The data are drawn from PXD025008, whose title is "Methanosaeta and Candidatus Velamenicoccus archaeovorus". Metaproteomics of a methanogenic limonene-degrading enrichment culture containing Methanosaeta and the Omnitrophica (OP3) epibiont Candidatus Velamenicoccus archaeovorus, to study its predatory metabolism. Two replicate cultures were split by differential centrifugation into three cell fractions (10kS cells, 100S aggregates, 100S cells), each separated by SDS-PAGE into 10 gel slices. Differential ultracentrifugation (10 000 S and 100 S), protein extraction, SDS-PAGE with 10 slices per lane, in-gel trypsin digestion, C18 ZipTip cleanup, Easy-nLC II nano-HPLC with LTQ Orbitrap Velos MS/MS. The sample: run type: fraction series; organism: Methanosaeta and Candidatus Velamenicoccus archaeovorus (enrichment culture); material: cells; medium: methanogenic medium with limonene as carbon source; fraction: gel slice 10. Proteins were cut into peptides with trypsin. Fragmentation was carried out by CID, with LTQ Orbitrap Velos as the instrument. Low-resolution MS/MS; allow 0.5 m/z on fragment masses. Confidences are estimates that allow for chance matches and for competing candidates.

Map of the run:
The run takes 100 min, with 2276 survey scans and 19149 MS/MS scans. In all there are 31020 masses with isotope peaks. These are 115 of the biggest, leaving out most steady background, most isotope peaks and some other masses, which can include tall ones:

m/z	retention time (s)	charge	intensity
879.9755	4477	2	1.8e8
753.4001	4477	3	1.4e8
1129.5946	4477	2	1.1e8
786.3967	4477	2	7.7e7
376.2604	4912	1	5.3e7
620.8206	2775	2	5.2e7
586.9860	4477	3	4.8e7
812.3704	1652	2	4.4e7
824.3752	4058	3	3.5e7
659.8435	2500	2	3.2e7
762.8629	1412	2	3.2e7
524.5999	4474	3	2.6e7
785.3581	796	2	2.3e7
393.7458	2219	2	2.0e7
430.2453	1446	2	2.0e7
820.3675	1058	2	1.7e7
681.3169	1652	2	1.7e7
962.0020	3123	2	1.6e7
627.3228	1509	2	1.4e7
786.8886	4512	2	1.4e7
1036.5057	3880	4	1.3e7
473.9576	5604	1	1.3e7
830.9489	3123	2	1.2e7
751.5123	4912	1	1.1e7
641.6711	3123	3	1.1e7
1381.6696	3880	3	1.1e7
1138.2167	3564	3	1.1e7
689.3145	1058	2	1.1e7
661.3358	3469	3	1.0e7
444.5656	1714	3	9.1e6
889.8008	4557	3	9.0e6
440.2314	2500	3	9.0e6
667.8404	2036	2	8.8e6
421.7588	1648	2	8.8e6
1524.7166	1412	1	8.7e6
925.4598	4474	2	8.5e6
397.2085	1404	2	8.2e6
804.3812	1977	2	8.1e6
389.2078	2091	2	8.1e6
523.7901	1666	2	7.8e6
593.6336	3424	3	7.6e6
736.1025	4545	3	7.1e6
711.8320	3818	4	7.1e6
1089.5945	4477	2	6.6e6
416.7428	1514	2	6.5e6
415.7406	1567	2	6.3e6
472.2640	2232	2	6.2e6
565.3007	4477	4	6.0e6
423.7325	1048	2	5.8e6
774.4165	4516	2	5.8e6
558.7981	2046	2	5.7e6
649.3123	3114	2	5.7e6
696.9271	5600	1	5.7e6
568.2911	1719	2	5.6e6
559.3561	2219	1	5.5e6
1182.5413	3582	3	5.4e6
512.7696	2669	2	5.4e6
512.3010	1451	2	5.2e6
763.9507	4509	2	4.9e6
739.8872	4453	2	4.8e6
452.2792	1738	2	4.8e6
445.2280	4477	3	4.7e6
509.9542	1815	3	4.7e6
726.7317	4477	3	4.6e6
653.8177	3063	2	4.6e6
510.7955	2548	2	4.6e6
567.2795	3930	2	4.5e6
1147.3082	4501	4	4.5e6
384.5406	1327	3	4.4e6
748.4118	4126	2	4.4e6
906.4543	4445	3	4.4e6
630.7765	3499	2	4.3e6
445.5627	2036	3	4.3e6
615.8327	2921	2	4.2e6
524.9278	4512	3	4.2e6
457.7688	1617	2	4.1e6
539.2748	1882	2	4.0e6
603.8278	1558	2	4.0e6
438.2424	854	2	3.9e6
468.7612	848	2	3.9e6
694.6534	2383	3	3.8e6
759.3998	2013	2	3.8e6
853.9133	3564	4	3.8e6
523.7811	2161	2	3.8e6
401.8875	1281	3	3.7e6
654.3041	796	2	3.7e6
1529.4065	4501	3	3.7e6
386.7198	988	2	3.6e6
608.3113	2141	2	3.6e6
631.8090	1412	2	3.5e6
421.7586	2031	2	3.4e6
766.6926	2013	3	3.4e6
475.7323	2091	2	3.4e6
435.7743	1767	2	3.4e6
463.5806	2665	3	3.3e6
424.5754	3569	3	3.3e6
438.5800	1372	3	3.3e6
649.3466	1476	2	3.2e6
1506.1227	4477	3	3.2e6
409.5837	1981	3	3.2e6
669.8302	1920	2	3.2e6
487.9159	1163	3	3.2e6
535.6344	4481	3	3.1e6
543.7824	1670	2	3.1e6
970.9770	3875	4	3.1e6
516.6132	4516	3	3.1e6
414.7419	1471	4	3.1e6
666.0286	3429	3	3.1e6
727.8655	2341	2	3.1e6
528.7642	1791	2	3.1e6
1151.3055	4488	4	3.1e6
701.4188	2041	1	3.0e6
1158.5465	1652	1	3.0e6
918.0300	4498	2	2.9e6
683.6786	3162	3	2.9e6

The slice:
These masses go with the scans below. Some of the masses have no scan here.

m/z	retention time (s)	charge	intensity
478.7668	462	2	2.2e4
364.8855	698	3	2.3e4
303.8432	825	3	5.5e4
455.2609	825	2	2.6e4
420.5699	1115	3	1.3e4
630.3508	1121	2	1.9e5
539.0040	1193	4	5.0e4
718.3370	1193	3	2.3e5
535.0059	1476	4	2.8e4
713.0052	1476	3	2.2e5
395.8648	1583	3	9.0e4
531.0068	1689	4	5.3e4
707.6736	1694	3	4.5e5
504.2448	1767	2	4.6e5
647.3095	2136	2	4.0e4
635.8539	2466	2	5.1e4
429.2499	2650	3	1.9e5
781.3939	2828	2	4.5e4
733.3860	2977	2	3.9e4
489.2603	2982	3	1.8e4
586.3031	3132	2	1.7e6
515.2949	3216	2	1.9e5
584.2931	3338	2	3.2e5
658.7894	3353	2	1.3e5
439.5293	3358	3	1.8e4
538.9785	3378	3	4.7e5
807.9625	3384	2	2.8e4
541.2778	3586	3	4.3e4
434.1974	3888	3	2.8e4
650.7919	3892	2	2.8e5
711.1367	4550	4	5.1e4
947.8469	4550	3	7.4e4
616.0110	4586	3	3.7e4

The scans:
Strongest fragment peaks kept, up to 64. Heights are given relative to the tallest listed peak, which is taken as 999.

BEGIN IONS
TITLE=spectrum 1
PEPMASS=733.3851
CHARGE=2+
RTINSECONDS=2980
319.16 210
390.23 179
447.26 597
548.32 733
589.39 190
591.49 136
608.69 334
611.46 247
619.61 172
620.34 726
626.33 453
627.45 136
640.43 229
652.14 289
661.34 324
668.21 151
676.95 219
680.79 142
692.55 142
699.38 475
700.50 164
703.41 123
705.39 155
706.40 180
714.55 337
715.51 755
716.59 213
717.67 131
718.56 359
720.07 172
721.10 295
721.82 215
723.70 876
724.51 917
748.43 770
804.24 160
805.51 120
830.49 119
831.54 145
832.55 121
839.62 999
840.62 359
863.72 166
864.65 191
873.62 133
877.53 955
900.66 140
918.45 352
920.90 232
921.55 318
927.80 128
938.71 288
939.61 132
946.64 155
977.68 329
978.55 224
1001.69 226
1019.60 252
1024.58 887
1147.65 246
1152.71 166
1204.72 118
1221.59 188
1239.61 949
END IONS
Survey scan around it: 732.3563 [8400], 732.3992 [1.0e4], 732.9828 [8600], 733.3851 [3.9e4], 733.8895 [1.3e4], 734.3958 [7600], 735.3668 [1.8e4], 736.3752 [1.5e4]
Top candidate: LISQFESLTGAGSR [0.99]
Peak annotations: 319.16 y3, 390.23 y4, 447.26 y5, 548.32 y6, 589.39 b5, 620.34 y12(2+), 661.34 y7, 676.95 y13(2+), 718.56 b6, 724.51 prec-H2O(2+), 748.43 y8, 805.51 b7, 877.53 y9, 918.45 b8, 1019.60 b9, 1024.58 y10, 1147.65 b11, 1152.71 y11, 1204.72 b12, 1221.59 y12-H2O, 1239.61 y12

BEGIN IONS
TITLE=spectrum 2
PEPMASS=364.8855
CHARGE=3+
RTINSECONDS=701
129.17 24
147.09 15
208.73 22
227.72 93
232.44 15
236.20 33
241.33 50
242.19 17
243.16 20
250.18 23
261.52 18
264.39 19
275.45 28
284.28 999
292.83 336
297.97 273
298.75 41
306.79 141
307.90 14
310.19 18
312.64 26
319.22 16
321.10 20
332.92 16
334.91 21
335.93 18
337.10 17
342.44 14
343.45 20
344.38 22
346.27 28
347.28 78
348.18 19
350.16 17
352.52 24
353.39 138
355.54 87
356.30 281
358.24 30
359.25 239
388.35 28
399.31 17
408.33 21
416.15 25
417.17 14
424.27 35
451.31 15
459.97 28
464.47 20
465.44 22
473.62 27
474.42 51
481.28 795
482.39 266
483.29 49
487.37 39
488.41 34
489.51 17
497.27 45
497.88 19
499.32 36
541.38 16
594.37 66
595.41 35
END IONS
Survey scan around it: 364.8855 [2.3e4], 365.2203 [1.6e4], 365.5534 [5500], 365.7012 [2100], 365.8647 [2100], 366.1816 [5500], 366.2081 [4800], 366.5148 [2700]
Top candidate: KKEIIGNYK [0.99]
Peak annotations: 297.97 y5(2+) or b5-H2O(2+), 306.79 b5(2+), 358.24 a3, 359.25 prec-H2O(3+), 424.27 y3, 481.28 y4, 482.39 y4 iso1, 499.32 b4, 594.37 y5

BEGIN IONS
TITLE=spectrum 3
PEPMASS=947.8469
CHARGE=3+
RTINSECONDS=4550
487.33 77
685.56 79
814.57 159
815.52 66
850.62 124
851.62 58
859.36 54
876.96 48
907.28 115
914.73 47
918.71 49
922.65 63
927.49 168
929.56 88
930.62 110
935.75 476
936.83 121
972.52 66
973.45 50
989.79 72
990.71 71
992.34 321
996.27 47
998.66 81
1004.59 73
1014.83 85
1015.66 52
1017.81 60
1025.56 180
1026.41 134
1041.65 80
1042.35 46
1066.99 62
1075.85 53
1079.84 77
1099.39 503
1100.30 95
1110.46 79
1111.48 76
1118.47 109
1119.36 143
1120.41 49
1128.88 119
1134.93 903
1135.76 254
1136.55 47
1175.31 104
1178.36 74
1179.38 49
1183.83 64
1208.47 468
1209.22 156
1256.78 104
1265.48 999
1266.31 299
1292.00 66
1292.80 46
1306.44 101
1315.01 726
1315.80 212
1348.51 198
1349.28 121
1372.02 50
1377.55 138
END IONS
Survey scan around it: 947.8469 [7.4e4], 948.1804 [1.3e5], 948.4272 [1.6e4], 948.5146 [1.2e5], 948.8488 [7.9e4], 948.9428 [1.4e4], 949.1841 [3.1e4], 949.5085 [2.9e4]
Top candidate: VNVNFADVLGIDEAKEEAIEVVNLLK [0.99]
Peak annotations: 487.33 y4, 685.56 y6, 814.57 y7, 815.52 y7 iso1, 850.62 y15(2+), 859.36 b8, 907.28 y16(2+), 922.65 b17(2+), 927.49 y8, 935.75 y17(2+), 972.52 b9, 973.45 b9 iso1, 992.34 y18(2+), 998.66 y9, 1014.83 b19(2+), 1041.65 y19(2+), 1099.39 y20(2+), 1128.88 b21(2+), 1134.93 y21(2+), 1178.36 b22(2+), 1208.47 y22(2+), 1256.78 y11, 1265.48 y23(2+), 1315.01 y24(2+), 1348.51 b25(2+), 1372.02 y25(2+)

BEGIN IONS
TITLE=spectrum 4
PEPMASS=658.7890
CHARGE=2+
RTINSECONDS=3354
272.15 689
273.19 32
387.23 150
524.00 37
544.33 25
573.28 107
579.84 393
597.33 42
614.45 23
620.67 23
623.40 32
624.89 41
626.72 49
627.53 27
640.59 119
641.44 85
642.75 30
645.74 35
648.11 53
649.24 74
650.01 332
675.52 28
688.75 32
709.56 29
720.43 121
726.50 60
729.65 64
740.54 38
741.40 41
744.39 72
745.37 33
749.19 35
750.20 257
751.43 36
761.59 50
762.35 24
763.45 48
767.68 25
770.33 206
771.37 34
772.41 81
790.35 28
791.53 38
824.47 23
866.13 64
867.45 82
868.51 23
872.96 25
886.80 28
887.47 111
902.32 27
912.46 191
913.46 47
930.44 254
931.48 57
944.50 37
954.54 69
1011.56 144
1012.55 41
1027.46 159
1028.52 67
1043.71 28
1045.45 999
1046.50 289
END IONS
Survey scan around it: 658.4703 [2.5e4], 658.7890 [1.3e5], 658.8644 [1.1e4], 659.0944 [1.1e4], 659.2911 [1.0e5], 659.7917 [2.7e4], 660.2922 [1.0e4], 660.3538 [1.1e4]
Top candidate: ASFGSM(+15.99)FWDPR [0.99]
Peak annotations: 272.15 y2, 387.23 y3, 573.28 y4, 579.84 y9(2+), 597.33 b6, 650.01 prec-H2O(2+), 720.43 y5, 744.39 b7, 745.37 b7 iso1, 867.45 y6, 868.51 y6 iso1, 912.46 b8-H2O, 913.46 b8-H2O iso1, 930.44 b8, 931.48 b8 iso1, 954.54 y7, 1011.56 y8, 1012.55 y8 iso1, 1027.46 b9-H2O, 1028.52 b9-H2O iso1, 1045.45 b9, 1046.50 b9 iso1

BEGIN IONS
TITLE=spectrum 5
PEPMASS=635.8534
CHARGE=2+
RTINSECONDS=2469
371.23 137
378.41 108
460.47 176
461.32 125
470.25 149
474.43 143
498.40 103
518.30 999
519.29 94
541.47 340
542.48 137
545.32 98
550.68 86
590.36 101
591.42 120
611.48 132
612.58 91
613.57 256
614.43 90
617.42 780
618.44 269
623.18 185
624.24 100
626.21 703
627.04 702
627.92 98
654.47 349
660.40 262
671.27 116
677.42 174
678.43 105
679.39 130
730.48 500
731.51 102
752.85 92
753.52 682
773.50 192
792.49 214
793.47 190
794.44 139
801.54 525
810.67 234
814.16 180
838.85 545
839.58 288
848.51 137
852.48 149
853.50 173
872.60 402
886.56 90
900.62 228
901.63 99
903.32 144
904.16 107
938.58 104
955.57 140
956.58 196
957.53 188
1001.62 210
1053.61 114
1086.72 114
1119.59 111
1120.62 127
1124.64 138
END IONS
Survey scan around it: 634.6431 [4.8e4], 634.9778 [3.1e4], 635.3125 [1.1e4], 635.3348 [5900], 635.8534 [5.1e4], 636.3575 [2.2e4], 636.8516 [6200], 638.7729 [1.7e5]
Top candidate: LGVEAALVGQDAK [0.99]
Peak annotations: 371.23 a4, 461.32 y4, 470.25 b5, 518.30 y5, 519.29 y5 iso1, 541.47 b6, 542.48 b6 iso1, 617.42 y6, 618.44 y6 iso1, 654.47 b7, 730.48 y7, 731.51 y7 iso1, 753.52 b8, 792.49 b9-H2O, 801.54 y8, 810.67 b9, 872.60 y9, 938.58 b10, 1001.62 y10, 1053.61 b11, 1124.64 b12

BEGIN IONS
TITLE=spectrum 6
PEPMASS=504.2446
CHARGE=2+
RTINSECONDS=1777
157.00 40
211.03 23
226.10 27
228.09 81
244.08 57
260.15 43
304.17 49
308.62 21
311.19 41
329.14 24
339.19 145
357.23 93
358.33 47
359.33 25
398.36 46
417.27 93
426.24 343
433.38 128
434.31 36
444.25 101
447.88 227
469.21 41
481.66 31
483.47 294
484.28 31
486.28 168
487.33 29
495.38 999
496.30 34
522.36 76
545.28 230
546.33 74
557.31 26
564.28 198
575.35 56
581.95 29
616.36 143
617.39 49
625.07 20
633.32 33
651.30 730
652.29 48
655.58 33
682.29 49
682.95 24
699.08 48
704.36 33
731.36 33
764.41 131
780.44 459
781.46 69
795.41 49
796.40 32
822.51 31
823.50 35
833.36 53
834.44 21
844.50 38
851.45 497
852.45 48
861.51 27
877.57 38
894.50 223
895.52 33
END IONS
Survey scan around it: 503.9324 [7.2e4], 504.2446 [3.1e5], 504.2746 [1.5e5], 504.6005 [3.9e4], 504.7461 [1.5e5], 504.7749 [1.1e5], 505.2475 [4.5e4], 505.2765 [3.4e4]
Top candidate: GVSLSMEER [0.99]
Peak annotations: 226.10 b3-H2O, 244.08 b3, 304.17 y2, 339.19 b4-H2O, 357.23 b4, 417.27 y7-H2O(2+), 426.24 y7(2+) or b5-H2O, 433.38 y3, 434.31 y3 iso1, 444.25 b5, 495.38 prec-H2O(2+), 557.31 b6-H2O, 564.28 y4, 575.35 b6, 633.32 y5-H2O, 651.30 y5, 652.29 y5 iso1, 704.36 b7, 764.41 y6, 851.45 y7, 852.45 y7 iso1

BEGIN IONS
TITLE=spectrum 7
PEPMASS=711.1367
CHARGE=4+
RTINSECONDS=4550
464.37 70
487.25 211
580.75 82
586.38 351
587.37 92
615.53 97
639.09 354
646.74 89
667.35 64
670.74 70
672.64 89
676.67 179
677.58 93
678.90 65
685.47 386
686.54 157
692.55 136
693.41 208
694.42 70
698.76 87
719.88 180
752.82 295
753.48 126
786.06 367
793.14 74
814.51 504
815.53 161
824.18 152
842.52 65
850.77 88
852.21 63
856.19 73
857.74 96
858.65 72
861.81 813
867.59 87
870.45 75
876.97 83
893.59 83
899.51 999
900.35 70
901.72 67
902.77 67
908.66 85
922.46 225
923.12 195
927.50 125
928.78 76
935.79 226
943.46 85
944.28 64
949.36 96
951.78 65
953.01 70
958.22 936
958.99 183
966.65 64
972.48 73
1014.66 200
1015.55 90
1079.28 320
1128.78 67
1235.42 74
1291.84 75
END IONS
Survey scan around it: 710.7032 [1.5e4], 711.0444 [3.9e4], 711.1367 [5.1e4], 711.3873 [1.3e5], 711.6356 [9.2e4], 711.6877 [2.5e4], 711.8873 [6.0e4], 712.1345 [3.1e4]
The same neutral mass as scan 3, in a different charge state and at about the same time. Shared peaks include that scan's b19(2+), b21(2+), y4, y6, y7, y8, y15(2+) and y17(2+).
Top candidate: VNVNFADVLGIDEAKEEAIEVVNLLK [0.99]
Peak annotations: 464.37 y8(2+), 487.25 y4, 586.38 y5, 587.37 y5 iso1, 667.35 y6-H2O, 685.47 y6, 686.54 y6 iso1, 793.14 y14(2+), 814.51 y7, 815.53 y7 iso1, 850.77 y15(2+), 876.97 y24(3+), 922.46 b17(2+), 927.50 y8, 935.79 y17(2+), 958.22 b18(2+), 972.48 b9, 1014.66 b19(2+), 1079.28 b20(2+), 1128.78 b21(2+), 1291.84 b24(2+)

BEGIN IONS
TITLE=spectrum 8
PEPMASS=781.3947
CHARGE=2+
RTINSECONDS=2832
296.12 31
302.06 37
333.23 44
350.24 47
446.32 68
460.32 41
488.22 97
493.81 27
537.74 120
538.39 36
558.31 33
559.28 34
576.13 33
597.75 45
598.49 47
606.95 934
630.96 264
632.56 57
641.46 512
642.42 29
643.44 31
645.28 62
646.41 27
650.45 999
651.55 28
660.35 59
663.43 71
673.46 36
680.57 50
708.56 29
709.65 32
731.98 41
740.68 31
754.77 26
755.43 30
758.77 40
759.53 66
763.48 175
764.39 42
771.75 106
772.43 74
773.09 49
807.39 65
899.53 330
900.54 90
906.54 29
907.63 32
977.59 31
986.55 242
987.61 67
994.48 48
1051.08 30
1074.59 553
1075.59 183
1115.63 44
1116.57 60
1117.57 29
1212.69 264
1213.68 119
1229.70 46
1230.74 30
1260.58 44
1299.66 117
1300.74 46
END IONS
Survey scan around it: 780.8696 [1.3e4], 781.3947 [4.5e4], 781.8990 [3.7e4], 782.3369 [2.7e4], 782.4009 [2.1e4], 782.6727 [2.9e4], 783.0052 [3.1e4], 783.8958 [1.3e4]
Top candidate: VYSPESPENILGTR [0.99]
Peak annotations: 333.23 y3, 350.24 b3, 446.32 y4, 493.81 y9(2+), 606.95 y11(2+), 641.46 y12-H2O(2+), 645.28 b6-H2O, 646.41 b6-H2O iso1, 650.45 y12(2+), 663.43 b6, 673.46 y6, 731.98 y13(2+), 772.43 prec-H2O(2+), 899.53 y8, 900.54 y8 iso1, 986.55 y9, 987.61 y9 iso1, 1115.63 y10, 1116.57 b10, 1117.57 b10 iso1, 1212.69 y11, 1213.68 y11 iso1, 1229.70 b11, 1230.74 b11 iso1, 1299.66 y12, 1300.74 y12 iso1

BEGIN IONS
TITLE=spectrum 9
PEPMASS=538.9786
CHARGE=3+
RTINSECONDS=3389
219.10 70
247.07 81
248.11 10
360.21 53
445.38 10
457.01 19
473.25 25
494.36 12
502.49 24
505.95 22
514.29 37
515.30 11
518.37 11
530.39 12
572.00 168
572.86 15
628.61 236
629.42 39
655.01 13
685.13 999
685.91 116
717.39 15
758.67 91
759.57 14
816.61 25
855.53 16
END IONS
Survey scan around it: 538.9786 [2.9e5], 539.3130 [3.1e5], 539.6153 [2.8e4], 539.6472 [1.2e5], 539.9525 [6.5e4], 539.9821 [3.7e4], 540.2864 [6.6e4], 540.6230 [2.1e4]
Top candidate: VFLIGNLTKDPELR [0.99]
Peak annotations: 219.10 a2, 247.07 b2, 360.21 b3, 473.25 b4, 505.95 y13(3+), 514.29 y4, 515.30 y4 iso1, 572.00 y10(2+), 628.61 y11(2+), 685.13 y12(2+), 758.67 y13(2+)

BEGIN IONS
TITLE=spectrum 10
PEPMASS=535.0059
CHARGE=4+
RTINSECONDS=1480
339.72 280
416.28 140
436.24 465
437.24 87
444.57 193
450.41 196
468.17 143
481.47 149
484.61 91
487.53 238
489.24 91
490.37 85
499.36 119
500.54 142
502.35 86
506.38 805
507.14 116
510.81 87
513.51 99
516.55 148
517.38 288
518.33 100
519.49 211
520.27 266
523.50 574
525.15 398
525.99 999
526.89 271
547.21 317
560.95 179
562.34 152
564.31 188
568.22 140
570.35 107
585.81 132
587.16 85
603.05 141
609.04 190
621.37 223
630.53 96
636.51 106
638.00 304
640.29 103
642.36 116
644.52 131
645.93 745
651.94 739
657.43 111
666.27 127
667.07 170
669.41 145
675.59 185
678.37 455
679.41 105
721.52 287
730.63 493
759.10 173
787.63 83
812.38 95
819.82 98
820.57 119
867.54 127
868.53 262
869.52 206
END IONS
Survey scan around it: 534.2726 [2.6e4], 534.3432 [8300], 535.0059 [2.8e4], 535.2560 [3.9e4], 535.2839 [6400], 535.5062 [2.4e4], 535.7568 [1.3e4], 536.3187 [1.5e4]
Top candidate: IAGASVPAHAGMGPGGQGGQGM(+15.99)GR [0.99]
Peak annotations: 436.24 y4, 437.24 y4 iso1, 499.36 b6, 523.50 b12-H2O(2+), 547.21 y18(3+), 560.95 b13(2+), 564.31 y5, 621.37 y6, 638.00 b15(2+), 651.94 y22(3+), 678.37 y7, 679.41 y7 iso1, 730.63 b17(2+), 759.10 b18(2+), 787.63 b19(2+), 819.82 y18(2+)

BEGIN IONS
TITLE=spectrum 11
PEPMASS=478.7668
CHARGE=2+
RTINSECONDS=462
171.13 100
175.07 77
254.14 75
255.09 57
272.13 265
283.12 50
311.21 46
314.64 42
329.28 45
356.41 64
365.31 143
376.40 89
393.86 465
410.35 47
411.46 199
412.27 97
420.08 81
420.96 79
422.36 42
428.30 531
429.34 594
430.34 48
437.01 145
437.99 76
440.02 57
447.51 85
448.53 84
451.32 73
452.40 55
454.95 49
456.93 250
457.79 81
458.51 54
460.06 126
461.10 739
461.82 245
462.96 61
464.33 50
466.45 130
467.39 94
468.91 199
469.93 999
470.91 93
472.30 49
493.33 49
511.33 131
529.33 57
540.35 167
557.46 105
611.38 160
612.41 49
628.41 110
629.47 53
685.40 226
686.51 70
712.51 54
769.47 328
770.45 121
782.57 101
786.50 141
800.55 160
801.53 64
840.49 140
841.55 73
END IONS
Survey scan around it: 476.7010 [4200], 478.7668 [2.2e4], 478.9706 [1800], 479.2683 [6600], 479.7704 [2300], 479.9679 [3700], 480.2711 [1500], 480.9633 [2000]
Top candidate: VAGTAERPR [0.99]
Peak annotations: 171.13 b2, 175.07 y1, 254.14 y2-H2O, 272.13 y2, 311.21 b4-H2O, 329.28 b4, 365.31 y6(2+), 393.86 y7(2+), 410.35 y3-H2O, 428.30 y3, 429.34 y8(2+), 469.93 prec-H2O(2+), 511.33 b6-H2O, 529.33 b6, 540.35 y4-NH3, 557.46 y4, 611.38 y5-NH3, 612.41 y5-NH3 iso1, 628.41 y5, 629.47 y5 iso1, 685.40 b7, 686.51 b7 iso1, 712.51 y6-NH3, 769.47 y7-NH3, 770.45 y7-NH3 iso1, 782.57 b8, 786.50 y7, 840.49 y8-NH3, 841.55 y8-NH3 iso1

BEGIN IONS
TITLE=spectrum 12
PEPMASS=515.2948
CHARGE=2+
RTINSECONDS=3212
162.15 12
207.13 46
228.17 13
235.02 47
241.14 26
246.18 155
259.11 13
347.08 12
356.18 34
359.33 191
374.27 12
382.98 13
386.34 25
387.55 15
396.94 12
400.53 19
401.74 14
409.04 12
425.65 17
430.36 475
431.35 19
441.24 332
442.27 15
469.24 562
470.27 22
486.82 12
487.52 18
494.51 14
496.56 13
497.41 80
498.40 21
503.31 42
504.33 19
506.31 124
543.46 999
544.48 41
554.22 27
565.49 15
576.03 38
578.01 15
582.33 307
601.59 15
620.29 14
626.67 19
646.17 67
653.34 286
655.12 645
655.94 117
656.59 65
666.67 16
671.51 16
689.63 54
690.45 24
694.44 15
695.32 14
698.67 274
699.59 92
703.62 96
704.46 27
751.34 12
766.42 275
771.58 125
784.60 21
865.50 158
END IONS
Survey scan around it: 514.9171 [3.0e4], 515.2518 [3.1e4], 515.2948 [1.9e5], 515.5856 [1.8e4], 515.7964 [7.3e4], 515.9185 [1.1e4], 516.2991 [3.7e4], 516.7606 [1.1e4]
Top candidate: EEDILAIVK [0.99]
Peak annotations: 241.14 b2-H2O, 246.18 y2, 356.18 b3-H2O, 359.33 y3, 386.34 y7(2+), 430.36 y4, 431.35 y4 iso1, 469.24 b4-H2O, 506.31 prec-H2O(2+), 543.46 y5, 544.48 y5 iso1, 582.33 b5-H2O, 653.34 b6-H2O, 656.59 y6, 766.42 b7-H2O, 771.58 y7, 784.60 b7, 865.50 b8-H2O

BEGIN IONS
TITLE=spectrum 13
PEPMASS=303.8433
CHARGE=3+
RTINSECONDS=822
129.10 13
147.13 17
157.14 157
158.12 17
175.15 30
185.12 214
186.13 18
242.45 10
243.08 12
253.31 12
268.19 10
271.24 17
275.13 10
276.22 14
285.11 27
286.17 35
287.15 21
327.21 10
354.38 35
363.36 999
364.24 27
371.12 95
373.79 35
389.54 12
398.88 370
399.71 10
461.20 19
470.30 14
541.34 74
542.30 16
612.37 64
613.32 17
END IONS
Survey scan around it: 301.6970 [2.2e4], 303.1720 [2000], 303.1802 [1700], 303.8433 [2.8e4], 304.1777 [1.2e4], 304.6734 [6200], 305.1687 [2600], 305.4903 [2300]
Top candidate: LAALEHQK [0.95]
Peak annotations: 157.14 a2, 185.12 b2 or b4(2+), 354.38 y6-H2O(2+), 363.36 y6(2+), 398.88 y7(2+), 541.34 y4, 542.30 y4 iso1

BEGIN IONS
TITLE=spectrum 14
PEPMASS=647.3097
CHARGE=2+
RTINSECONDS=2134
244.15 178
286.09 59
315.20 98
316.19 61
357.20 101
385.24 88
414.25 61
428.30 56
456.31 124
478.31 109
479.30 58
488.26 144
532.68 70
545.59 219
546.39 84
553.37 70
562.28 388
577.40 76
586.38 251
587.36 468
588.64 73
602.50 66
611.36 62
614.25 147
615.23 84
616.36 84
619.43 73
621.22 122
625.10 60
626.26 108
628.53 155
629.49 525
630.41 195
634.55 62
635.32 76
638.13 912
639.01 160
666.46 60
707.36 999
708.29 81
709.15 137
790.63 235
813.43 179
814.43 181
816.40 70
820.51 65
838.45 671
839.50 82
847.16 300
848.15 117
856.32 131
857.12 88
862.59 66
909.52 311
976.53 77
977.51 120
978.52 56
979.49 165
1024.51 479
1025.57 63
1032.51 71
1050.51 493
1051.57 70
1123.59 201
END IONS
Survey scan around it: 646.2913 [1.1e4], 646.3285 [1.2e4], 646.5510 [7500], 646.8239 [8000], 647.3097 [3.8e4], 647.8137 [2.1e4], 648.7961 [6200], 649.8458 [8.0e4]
Top candidate: VAVDAMGGDYAPK [0.99]
Peak annotations: 244.15 y2, 315.20 y3, 357.20 a4, 385.24 b4, 428.30 a5, 456.31 b5, 478.31 y4, 553.37 y11-H2O(2+), 562.28 y11(2+), 587.36 b6, 616.36 a7, 626.26 b7-H2O, 638.13 prec-H2O(2+), 707.36 y7, 708.29 y7 iso1, 816.40 b9, 820.51 y8-H2O, 838.45 y8, 839.50 y8 iso1, 909.52 y9, 979.49 b10, 1024.51 y10, 1025.57 y10 iso1, 1032.51 b11-H2O, 1050.51 b11, 1051.57 b11 iso1, 1123.59 y11

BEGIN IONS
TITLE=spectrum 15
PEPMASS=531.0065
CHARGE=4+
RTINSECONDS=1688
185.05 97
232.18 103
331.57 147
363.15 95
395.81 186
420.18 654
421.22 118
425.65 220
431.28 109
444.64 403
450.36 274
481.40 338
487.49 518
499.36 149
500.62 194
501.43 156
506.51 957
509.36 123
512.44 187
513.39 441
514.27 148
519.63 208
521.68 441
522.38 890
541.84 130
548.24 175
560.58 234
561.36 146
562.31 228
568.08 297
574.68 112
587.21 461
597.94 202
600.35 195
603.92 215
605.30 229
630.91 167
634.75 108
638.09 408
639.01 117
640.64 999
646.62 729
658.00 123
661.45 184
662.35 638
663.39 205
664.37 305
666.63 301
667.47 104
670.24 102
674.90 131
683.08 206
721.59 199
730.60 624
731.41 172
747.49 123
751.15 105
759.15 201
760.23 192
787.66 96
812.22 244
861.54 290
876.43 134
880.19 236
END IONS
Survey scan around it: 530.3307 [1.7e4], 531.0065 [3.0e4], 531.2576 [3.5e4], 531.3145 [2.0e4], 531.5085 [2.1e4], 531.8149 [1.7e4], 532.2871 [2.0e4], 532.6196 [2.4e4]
Compared with scan 10, this peptide measures about 16.00 Da lighter. Shared peaks include scan 10's b6, b15(2+), b17(2+), b18(2+) and b19(2+). Shifted by that mass, divided by the ion's charge: that scan's y4 to 420.18, y5 to 548.24, y6 to 605.30, y7 to 662.35, y18(2+) to 812.22.
Top candidate: IAGASVPAHAGMGPGGQGGQGMGR [0.99]
Peak annotations: 185.05 b2, 232.18 y2, 363.15 y3, 395.81 y8(2+), 420.18 y4, 421.22 y4 iso1, 499.36 b6, 548.24 y5, 587.21 y6-H2O, 605.30 y6, 638.09 b15(2+), 646.62 y22(3+), 662.35 y7, 663.39 y7 iso1, 666.63 b16(2+), 730.60 b17(2+), 759.15 b18(2+), 787.66 b19(2+), 812.22 y18(2+), 861.54 y19(2+), 880.19 b21(2+)

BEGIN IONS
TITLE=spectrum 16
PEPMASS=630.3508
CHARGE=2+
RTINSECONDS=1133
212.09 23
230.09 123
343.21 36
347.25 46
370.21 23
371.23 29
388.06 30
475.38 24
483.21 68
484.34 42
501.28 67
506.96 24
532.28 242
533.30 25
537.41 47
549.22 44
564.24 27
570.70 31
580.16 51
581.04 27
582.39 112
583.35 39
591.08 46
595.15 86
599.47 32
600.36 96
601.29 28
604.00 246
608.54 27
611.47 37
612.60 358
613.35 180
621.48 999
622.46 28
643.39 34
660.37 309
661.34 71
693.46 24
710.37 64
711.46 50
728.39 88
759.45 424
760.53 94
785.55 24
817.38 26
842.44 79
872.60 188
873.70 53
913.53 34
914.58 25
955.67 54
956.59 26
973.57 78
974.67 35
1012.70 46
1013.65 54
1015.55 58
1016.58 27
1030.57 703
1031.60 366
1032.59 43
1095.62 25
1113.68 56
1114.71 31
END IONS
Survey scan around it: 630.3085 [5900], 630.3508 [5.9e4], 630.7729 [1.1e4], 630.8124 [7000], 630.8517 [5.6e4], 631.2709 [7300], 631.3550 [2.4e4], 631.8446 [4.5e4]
Top candidate: TQGTLVQGQTVK [0.99]
Peak annotations: 212.09 b2-H2O, 230.09 b2, 347.25 y3, 370.21 b4-H2O, 475.38 y4, 483.21 b5-H2O, 501.28 b5, 532.28 y5, 533.30 y5 iso1, 582.39 b6-H2O, 600.36 b6, 601.29 b6 iso1, 621.48 prec-H2O(2+), 643.39 y6-NH3, 660.37 y6, 661.34 y6 iso1, 710.37 b7-H2O, 728.39 b7, 759.45 y7, 760.53 y7 iso1, 785.55 b8, 872.60 y8, 873.70 y8 iso1, 913.53 b9, 914.58 b9 iso1, 973.57 y9, 974.67 y9 iso1, 1013.65 y10-NH3, 1030.57 y10, 1031.60 y10 iso1, 1095.62 b11-H2O, 1113.68 b11, 1114.71 b11 iso1

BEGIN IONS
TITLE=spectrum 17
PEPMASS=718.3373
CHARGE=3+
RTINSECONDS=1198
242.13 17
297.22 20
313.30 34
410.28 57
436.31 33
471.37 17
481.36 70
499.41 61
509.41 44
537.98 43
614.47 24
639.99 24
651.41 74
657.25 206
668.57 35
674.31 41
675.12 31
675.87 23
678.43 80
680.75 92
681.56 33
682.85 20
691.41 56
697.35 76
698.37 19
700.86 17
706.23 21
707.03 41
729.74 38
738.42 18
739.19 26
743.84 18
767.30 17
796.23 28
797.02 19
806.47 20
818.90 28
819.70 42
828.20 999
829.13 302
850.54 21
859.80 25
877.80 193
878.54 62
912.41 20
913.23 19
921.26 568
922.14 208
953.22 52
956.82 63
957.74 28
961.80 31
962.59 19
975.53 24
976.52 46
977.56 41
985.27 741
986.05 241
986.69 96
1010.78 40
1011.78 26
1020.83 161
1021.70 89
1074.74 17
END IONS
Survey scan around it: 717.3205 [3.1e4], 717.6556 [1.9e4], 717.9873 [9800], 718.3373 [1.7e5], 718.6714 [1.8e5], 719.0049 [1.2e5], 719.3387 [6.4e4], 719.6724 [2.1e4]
Relative to scan 10, the neutral mass is about 16.00 Da heavier. The peaks in common include that scan's b6, y4 and y7. Shifted by that mass, divided by the ion's charge: scan 10's y18(2+) to 828.20, y22(3+) to 657.25.
Top candidate: IAGASVPAHAGM(+15.99)GPGGQGGQGM(+15.99)GR [0.99]
Peak annotations: 313.30 b4, 436.31 y4, 481.36 b6-H2O, 499.41 b6, 537.98 y12(2+), 639.99 y14(2+), 657.25 y22(3+), 674.31 b16(2+), 678.43 y7, 680.75 y23(3+), 828.20 y18(2+), 877.80 y19(2+), 921.26 y20(2+), 985.27 y22(2+), 1020.83 y23(2+)

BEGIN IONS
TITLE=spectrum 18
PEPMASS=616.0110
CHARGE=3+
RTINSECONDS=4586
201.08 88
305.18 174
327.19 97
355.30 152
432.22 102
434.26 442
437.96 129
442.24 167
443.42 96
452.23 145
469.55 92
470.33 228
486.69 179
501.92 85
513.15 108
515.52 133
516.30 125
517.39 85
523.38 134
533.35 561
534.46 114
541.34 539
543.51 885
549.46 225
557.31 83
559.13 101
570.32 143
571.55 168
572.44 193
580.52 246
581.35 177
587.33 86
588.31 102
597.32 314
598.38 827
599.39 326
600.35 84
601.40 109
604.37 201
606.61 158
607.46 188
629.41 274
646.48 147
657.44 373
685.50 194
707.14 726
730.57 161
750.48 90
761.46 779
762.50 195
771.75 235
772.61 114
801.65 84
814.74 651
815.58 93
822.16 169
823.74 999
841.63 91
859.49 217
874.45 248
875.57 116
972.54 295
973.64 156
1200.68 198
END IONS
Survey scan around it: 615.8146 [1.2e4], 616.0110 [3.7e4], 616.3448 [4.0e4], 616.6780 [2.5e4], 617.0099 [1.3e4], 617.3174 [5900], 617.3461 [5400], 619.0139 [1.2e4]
Top candidate: LSPAFLTELIDLVETGK [0.99]
Peak annotations: 201.08 b2, 305.18 y3, 434.26 y4, 437.96 y8(2+), 533.35 y5, 534.46 y5 iso1, 543.51 b10(2+), 559.13 y10(2+), 629.41 b6, 646.48 y6, 657.44 b12(2+), 707.14 b13(2+), 730.57 b7 or y13-H2O(2+), 761.46 y7, 762.50 y7 iso1, 771.75 b14(2+), 822.16 b15(2+), 823.74 y15(2+), 841.63 b16-H2O(2+), 859.49 b8, 874.45 y8, 875.57 y8 iso1, 972.54 b9, 973.64 b9 iso1, 1200.68 b11

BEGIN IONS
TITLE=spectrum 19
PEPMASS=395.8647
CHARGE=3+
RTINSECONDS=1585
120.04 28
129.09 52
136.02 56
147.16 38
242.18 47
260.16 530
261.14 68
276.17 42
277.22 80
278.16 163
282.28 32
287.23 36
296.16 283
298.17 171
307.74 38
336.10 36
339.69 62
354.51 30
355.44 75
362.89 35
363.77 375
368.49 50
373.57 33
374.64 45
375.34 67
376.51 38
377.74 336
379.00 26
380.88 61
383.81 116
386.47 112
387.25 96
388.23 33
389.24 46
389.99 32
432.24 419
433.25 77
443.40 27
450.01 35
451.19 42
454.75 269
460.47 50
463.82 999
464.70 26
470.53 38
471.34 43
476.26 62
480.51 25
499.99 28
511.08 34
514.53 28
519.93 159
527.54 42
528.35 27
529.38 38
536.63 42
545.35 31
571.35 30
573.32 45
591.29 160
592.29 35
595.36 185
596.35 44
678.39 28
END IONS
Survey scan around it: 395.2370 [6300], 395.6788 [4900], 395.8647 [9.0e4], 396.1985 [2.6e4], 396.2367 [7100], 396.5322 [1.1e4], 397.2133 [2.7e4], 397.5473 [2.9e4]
Top candidate: FKEADYGDIK [0.99]
Peak annotations: 136.02 immonium Y, 147.16 y1, 260.16 y2, 276.17 b2, 296.16 b5(2+), 298.17 y5(2+), 377.74 b6(2+), 432.24 y4, 433.25 y4 iso1, 454.75 b8-H2O(2+), 463.82 b8(2+), 476.26 b4, 519.93 y9(2+), 591.29 b5, 592.29 b5 iso1, 595.36 y5, 596.35 y5 iso1

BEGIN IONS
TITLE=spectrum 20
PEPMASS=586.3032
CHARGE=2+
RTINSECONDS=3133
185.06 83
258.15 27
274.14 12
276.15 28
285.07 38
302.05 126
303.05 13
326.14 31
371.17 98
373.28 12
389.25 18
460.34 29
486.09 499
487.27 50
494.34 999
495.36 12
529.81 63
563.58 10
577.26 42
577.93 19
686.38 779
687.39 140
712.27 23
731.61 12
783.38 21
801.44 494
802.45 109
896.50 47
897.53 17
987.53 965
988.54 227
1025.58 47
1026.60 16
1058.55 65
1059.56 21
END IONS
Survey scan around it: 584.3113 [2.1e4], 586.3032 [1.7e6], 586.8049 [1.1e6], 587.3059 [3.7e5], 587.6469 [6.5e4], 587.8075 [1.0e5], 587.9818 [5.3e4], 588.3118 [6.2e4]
Top candidate: LAWDPEALEK [0.99]
Peak annotations: 185.06 b2, 258.15 y2-H2O, 276.15 y2, 371.17 b3, 389.25 y3, 460.34 y4, 486.09 b4, 487.27 b4 iso1, 494.34 y8(2+), 529.81 y9(2+), 577.26 prec-H2O(2+), 686.38 y6, 687.39 y6 iso1, 712.27 b6, 801.44 y7, 802.45 y7 iso1, 896.50 b8, 897.53 b8 iso1, 987.53 y8, 988.54 y8 iso1, 1025.58 b9, 1026.60 b9 iso1, 1058.55 y9, 1059.56 y9 iso1

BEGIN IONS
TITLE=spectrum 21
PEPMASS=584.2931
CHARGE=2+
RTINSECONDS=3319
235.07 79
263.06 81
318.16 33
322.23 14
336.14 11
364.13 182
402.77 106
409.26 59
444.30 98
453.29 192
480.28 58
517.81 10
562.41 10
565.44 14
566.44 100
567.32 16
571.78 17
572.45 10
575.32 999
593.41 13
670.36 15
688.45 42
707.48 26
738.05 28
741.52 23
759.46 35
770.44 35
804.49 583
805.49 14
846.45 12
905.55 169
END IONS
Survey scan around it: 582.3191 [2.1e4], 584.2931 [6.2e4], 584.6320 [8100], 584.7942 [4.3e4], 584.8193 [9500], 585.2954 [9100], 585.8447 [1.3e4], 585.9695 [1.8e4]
Top candidate: DFTPNLASFR [0.99]
Peak annotations: 235.07 a2, 263.06 b2, 322.23 y2, 364.13 b3, 402.77 y7(2+), 409.26 y3, 444.30 y8-H2O(2+) or b4-NH3, 453.29 y8(2+), 480.28 y4, 670.36 b6-H2O, 688.45 b6, 707.48 y6, 741.52 b7-H2O, 759.46 b7, 804.49 y7, 805.49 y7 iso1, 846.45 b8, 905.55 y8

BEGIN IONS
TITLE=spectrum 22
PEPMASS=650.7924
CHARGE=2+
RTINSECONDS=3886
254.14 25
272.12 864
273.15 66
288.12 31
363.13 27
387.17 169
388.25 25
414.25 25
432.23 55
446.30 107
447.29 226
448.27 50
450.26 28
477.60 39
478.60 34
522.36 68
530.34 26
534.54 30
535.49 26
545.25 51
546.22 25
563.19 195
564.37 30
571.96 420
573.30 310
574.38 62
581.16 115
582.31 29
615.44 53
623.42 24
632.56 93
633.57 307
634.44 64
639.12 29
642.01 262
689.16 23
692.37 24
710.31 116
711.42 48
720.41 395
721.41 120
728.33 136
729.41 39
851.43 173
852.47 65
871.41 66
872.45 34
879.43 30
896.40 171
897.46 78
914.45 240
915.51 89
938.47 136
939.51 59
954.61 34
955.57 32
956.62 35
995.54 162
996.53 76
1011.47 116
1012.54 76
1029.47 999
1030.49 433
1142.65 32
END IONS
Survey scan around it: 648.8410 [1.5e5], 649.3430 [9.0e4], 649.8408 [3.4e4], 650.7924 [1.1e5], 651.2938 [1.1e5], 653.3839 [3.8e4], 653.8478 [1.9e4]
Relative to scan 4, this peptide measures about 15.99 Da lighter. Shared peaks include scan 4's y2, y3, y4 and y5. Moved by the same mass: scan 4's b6 to 581.16, b7 to 728.33, b8 to 914.45, b9 to 1029.47, y6 to 851.43.
Top candidate: ASFGSMFWDPR [0.99]
Peak annotations: 254.14 y2-H2O, 272.12 y2, 288.12 b3-H2O, 363.13 b4, 387.17 y3, 388.25 y3 iso1, 432.23 b5-H2O, 450.26 b5, 563.19 b6-H2O, 564.37 b6-H2O iso1, 571.96 y9(2+), 573.30 y4, 574.38 y4 iso1, 581.16 b6, 582.31 b6 iso1, 615.44 y10(2+), 642.01 prec-H2O(2+), 710.31 b7-H2O, 711.42 b7-H2O iso1, 720.41 y5, 721.41 y5 iso1, 728.33 b7, 729.41 b7 iso1, 851.43 y6, 852.47 y6 iso1, 896.40 b8-H2O, 897.46 b8-H2O iso1, 914.45 b8, 915.51 b8 iso1, 938.47 y7, 939.51 y7 iso1, 995.54 y8, 996.53 y8 iso1, 1011.47 b9-H2O, 1012.54 b9-H2O iso1, 1029.47 b9, 1030.49 b9 iso1, 1142.65 y9

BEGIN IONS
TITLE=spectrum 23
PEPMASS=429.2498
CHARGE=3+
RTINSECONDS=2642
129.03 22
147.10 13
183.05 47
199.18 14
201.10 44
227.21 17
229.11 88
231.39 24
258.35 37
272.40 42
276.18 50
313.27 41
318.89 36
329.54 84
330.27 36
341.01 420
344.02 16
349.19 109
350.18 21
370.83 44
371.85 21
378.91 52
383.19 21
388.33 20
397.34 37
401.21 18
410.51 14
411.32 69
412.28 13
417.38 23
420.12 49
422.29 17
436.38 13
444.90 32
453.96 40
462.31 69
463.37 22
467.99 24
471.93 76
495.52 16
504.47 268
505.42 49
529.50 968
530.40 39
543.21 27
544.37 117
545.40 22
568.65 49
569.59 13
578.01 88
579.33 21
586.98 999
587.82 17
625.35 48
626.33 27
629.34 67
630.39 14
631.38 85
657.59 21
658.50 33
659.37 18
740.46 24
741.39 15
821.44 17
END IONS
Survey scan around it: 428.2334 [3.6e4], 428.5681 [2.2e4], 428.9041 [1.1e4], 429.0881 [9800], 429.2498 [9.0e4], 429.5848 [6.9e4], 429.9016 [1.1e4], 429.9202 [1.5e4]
Top candidate: LDDADVIGVIKK [0.99]
Peak annotations: 201.10 a2, 229.11 b2, 329.54 y6(2+), 378.91 y7(2+), 471.93 y9(2+), 529.50 y10(2+), 544.37 y5, 545.40 y5 iso1, 578.01 y11-H2O(2+), 586.98 y11(2+), 629.34 b6, 630.39 b6 iso1, 657.59 y6

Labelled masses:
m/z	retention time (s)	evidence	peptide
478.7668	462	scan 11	VAGTAERPR
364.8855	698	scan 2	KKEIIGNYK
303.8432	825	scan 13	LAALEHQK
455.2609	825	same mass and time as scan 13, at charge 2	LAALEHQK
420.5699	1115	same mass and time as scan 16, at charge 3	TQGTLVQGQTVK
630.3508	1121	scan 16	TQGTLVQGQTVK
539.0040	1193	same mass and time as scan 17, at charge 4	IAGASVPAHAGM(+15.99)GPGGQGGQGM(+15.99)GR
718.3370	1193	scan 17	IAGASVPAHAGM(+15.99)GPGGQGGQGM(+15.99)GR
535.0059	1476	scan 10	IAGASVPAHAGMGPGGQGGQGM(+15.99)GR
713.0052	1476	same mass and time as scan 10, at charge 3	IAGASVPAHAGMGPGGQGGQGM(+15.99)GR
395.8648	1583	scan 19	FKEADYGDIK
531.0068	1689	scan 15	IAGASVPAHAGMGPGGQGGQGMGR
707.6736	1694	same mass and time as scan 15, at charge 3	IAGASVPAHAGMGPGGQGGQGMGR
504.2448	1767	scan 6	GVSLSMEER
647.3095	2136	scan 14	VAVDAMGGDYAPK
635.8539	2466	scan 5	LGVEAALVGQDAK
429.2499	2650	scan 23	LDDADVIGVIKK
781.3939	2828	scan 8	VYSPESPENILGTR
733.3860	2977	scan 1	LISQFESLTGAGSR
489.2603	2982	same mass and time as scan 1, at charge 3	LISQFESLTGAGSR
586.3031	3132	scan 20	LAWDPEALEK
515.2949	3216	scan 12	EEDILAIVK
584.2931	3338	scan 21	DFTPNLASFR
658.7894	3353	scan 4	ASFGSM(+15.99)FWDPR
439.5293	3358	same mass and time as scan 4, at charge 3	ASFGSM(+15.99)FWDPR
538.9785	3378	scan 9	VFLIGNLTKDPELR
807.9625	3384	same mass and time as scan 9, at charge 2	VFLIGNLTKDPELR
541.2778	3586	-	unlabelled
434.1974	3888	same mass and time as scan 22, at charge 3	ASFGSMFWDPR
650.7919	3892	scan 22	ASFGSMFWDPR
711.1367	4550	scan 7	VNVNFADVLGIDEAKEEAIEVVNLLK
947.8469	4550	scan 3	VNVNFADVLGIDEAKEEAIEVVNLLK
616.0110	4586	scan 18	LSPAFLTELIDLVETGK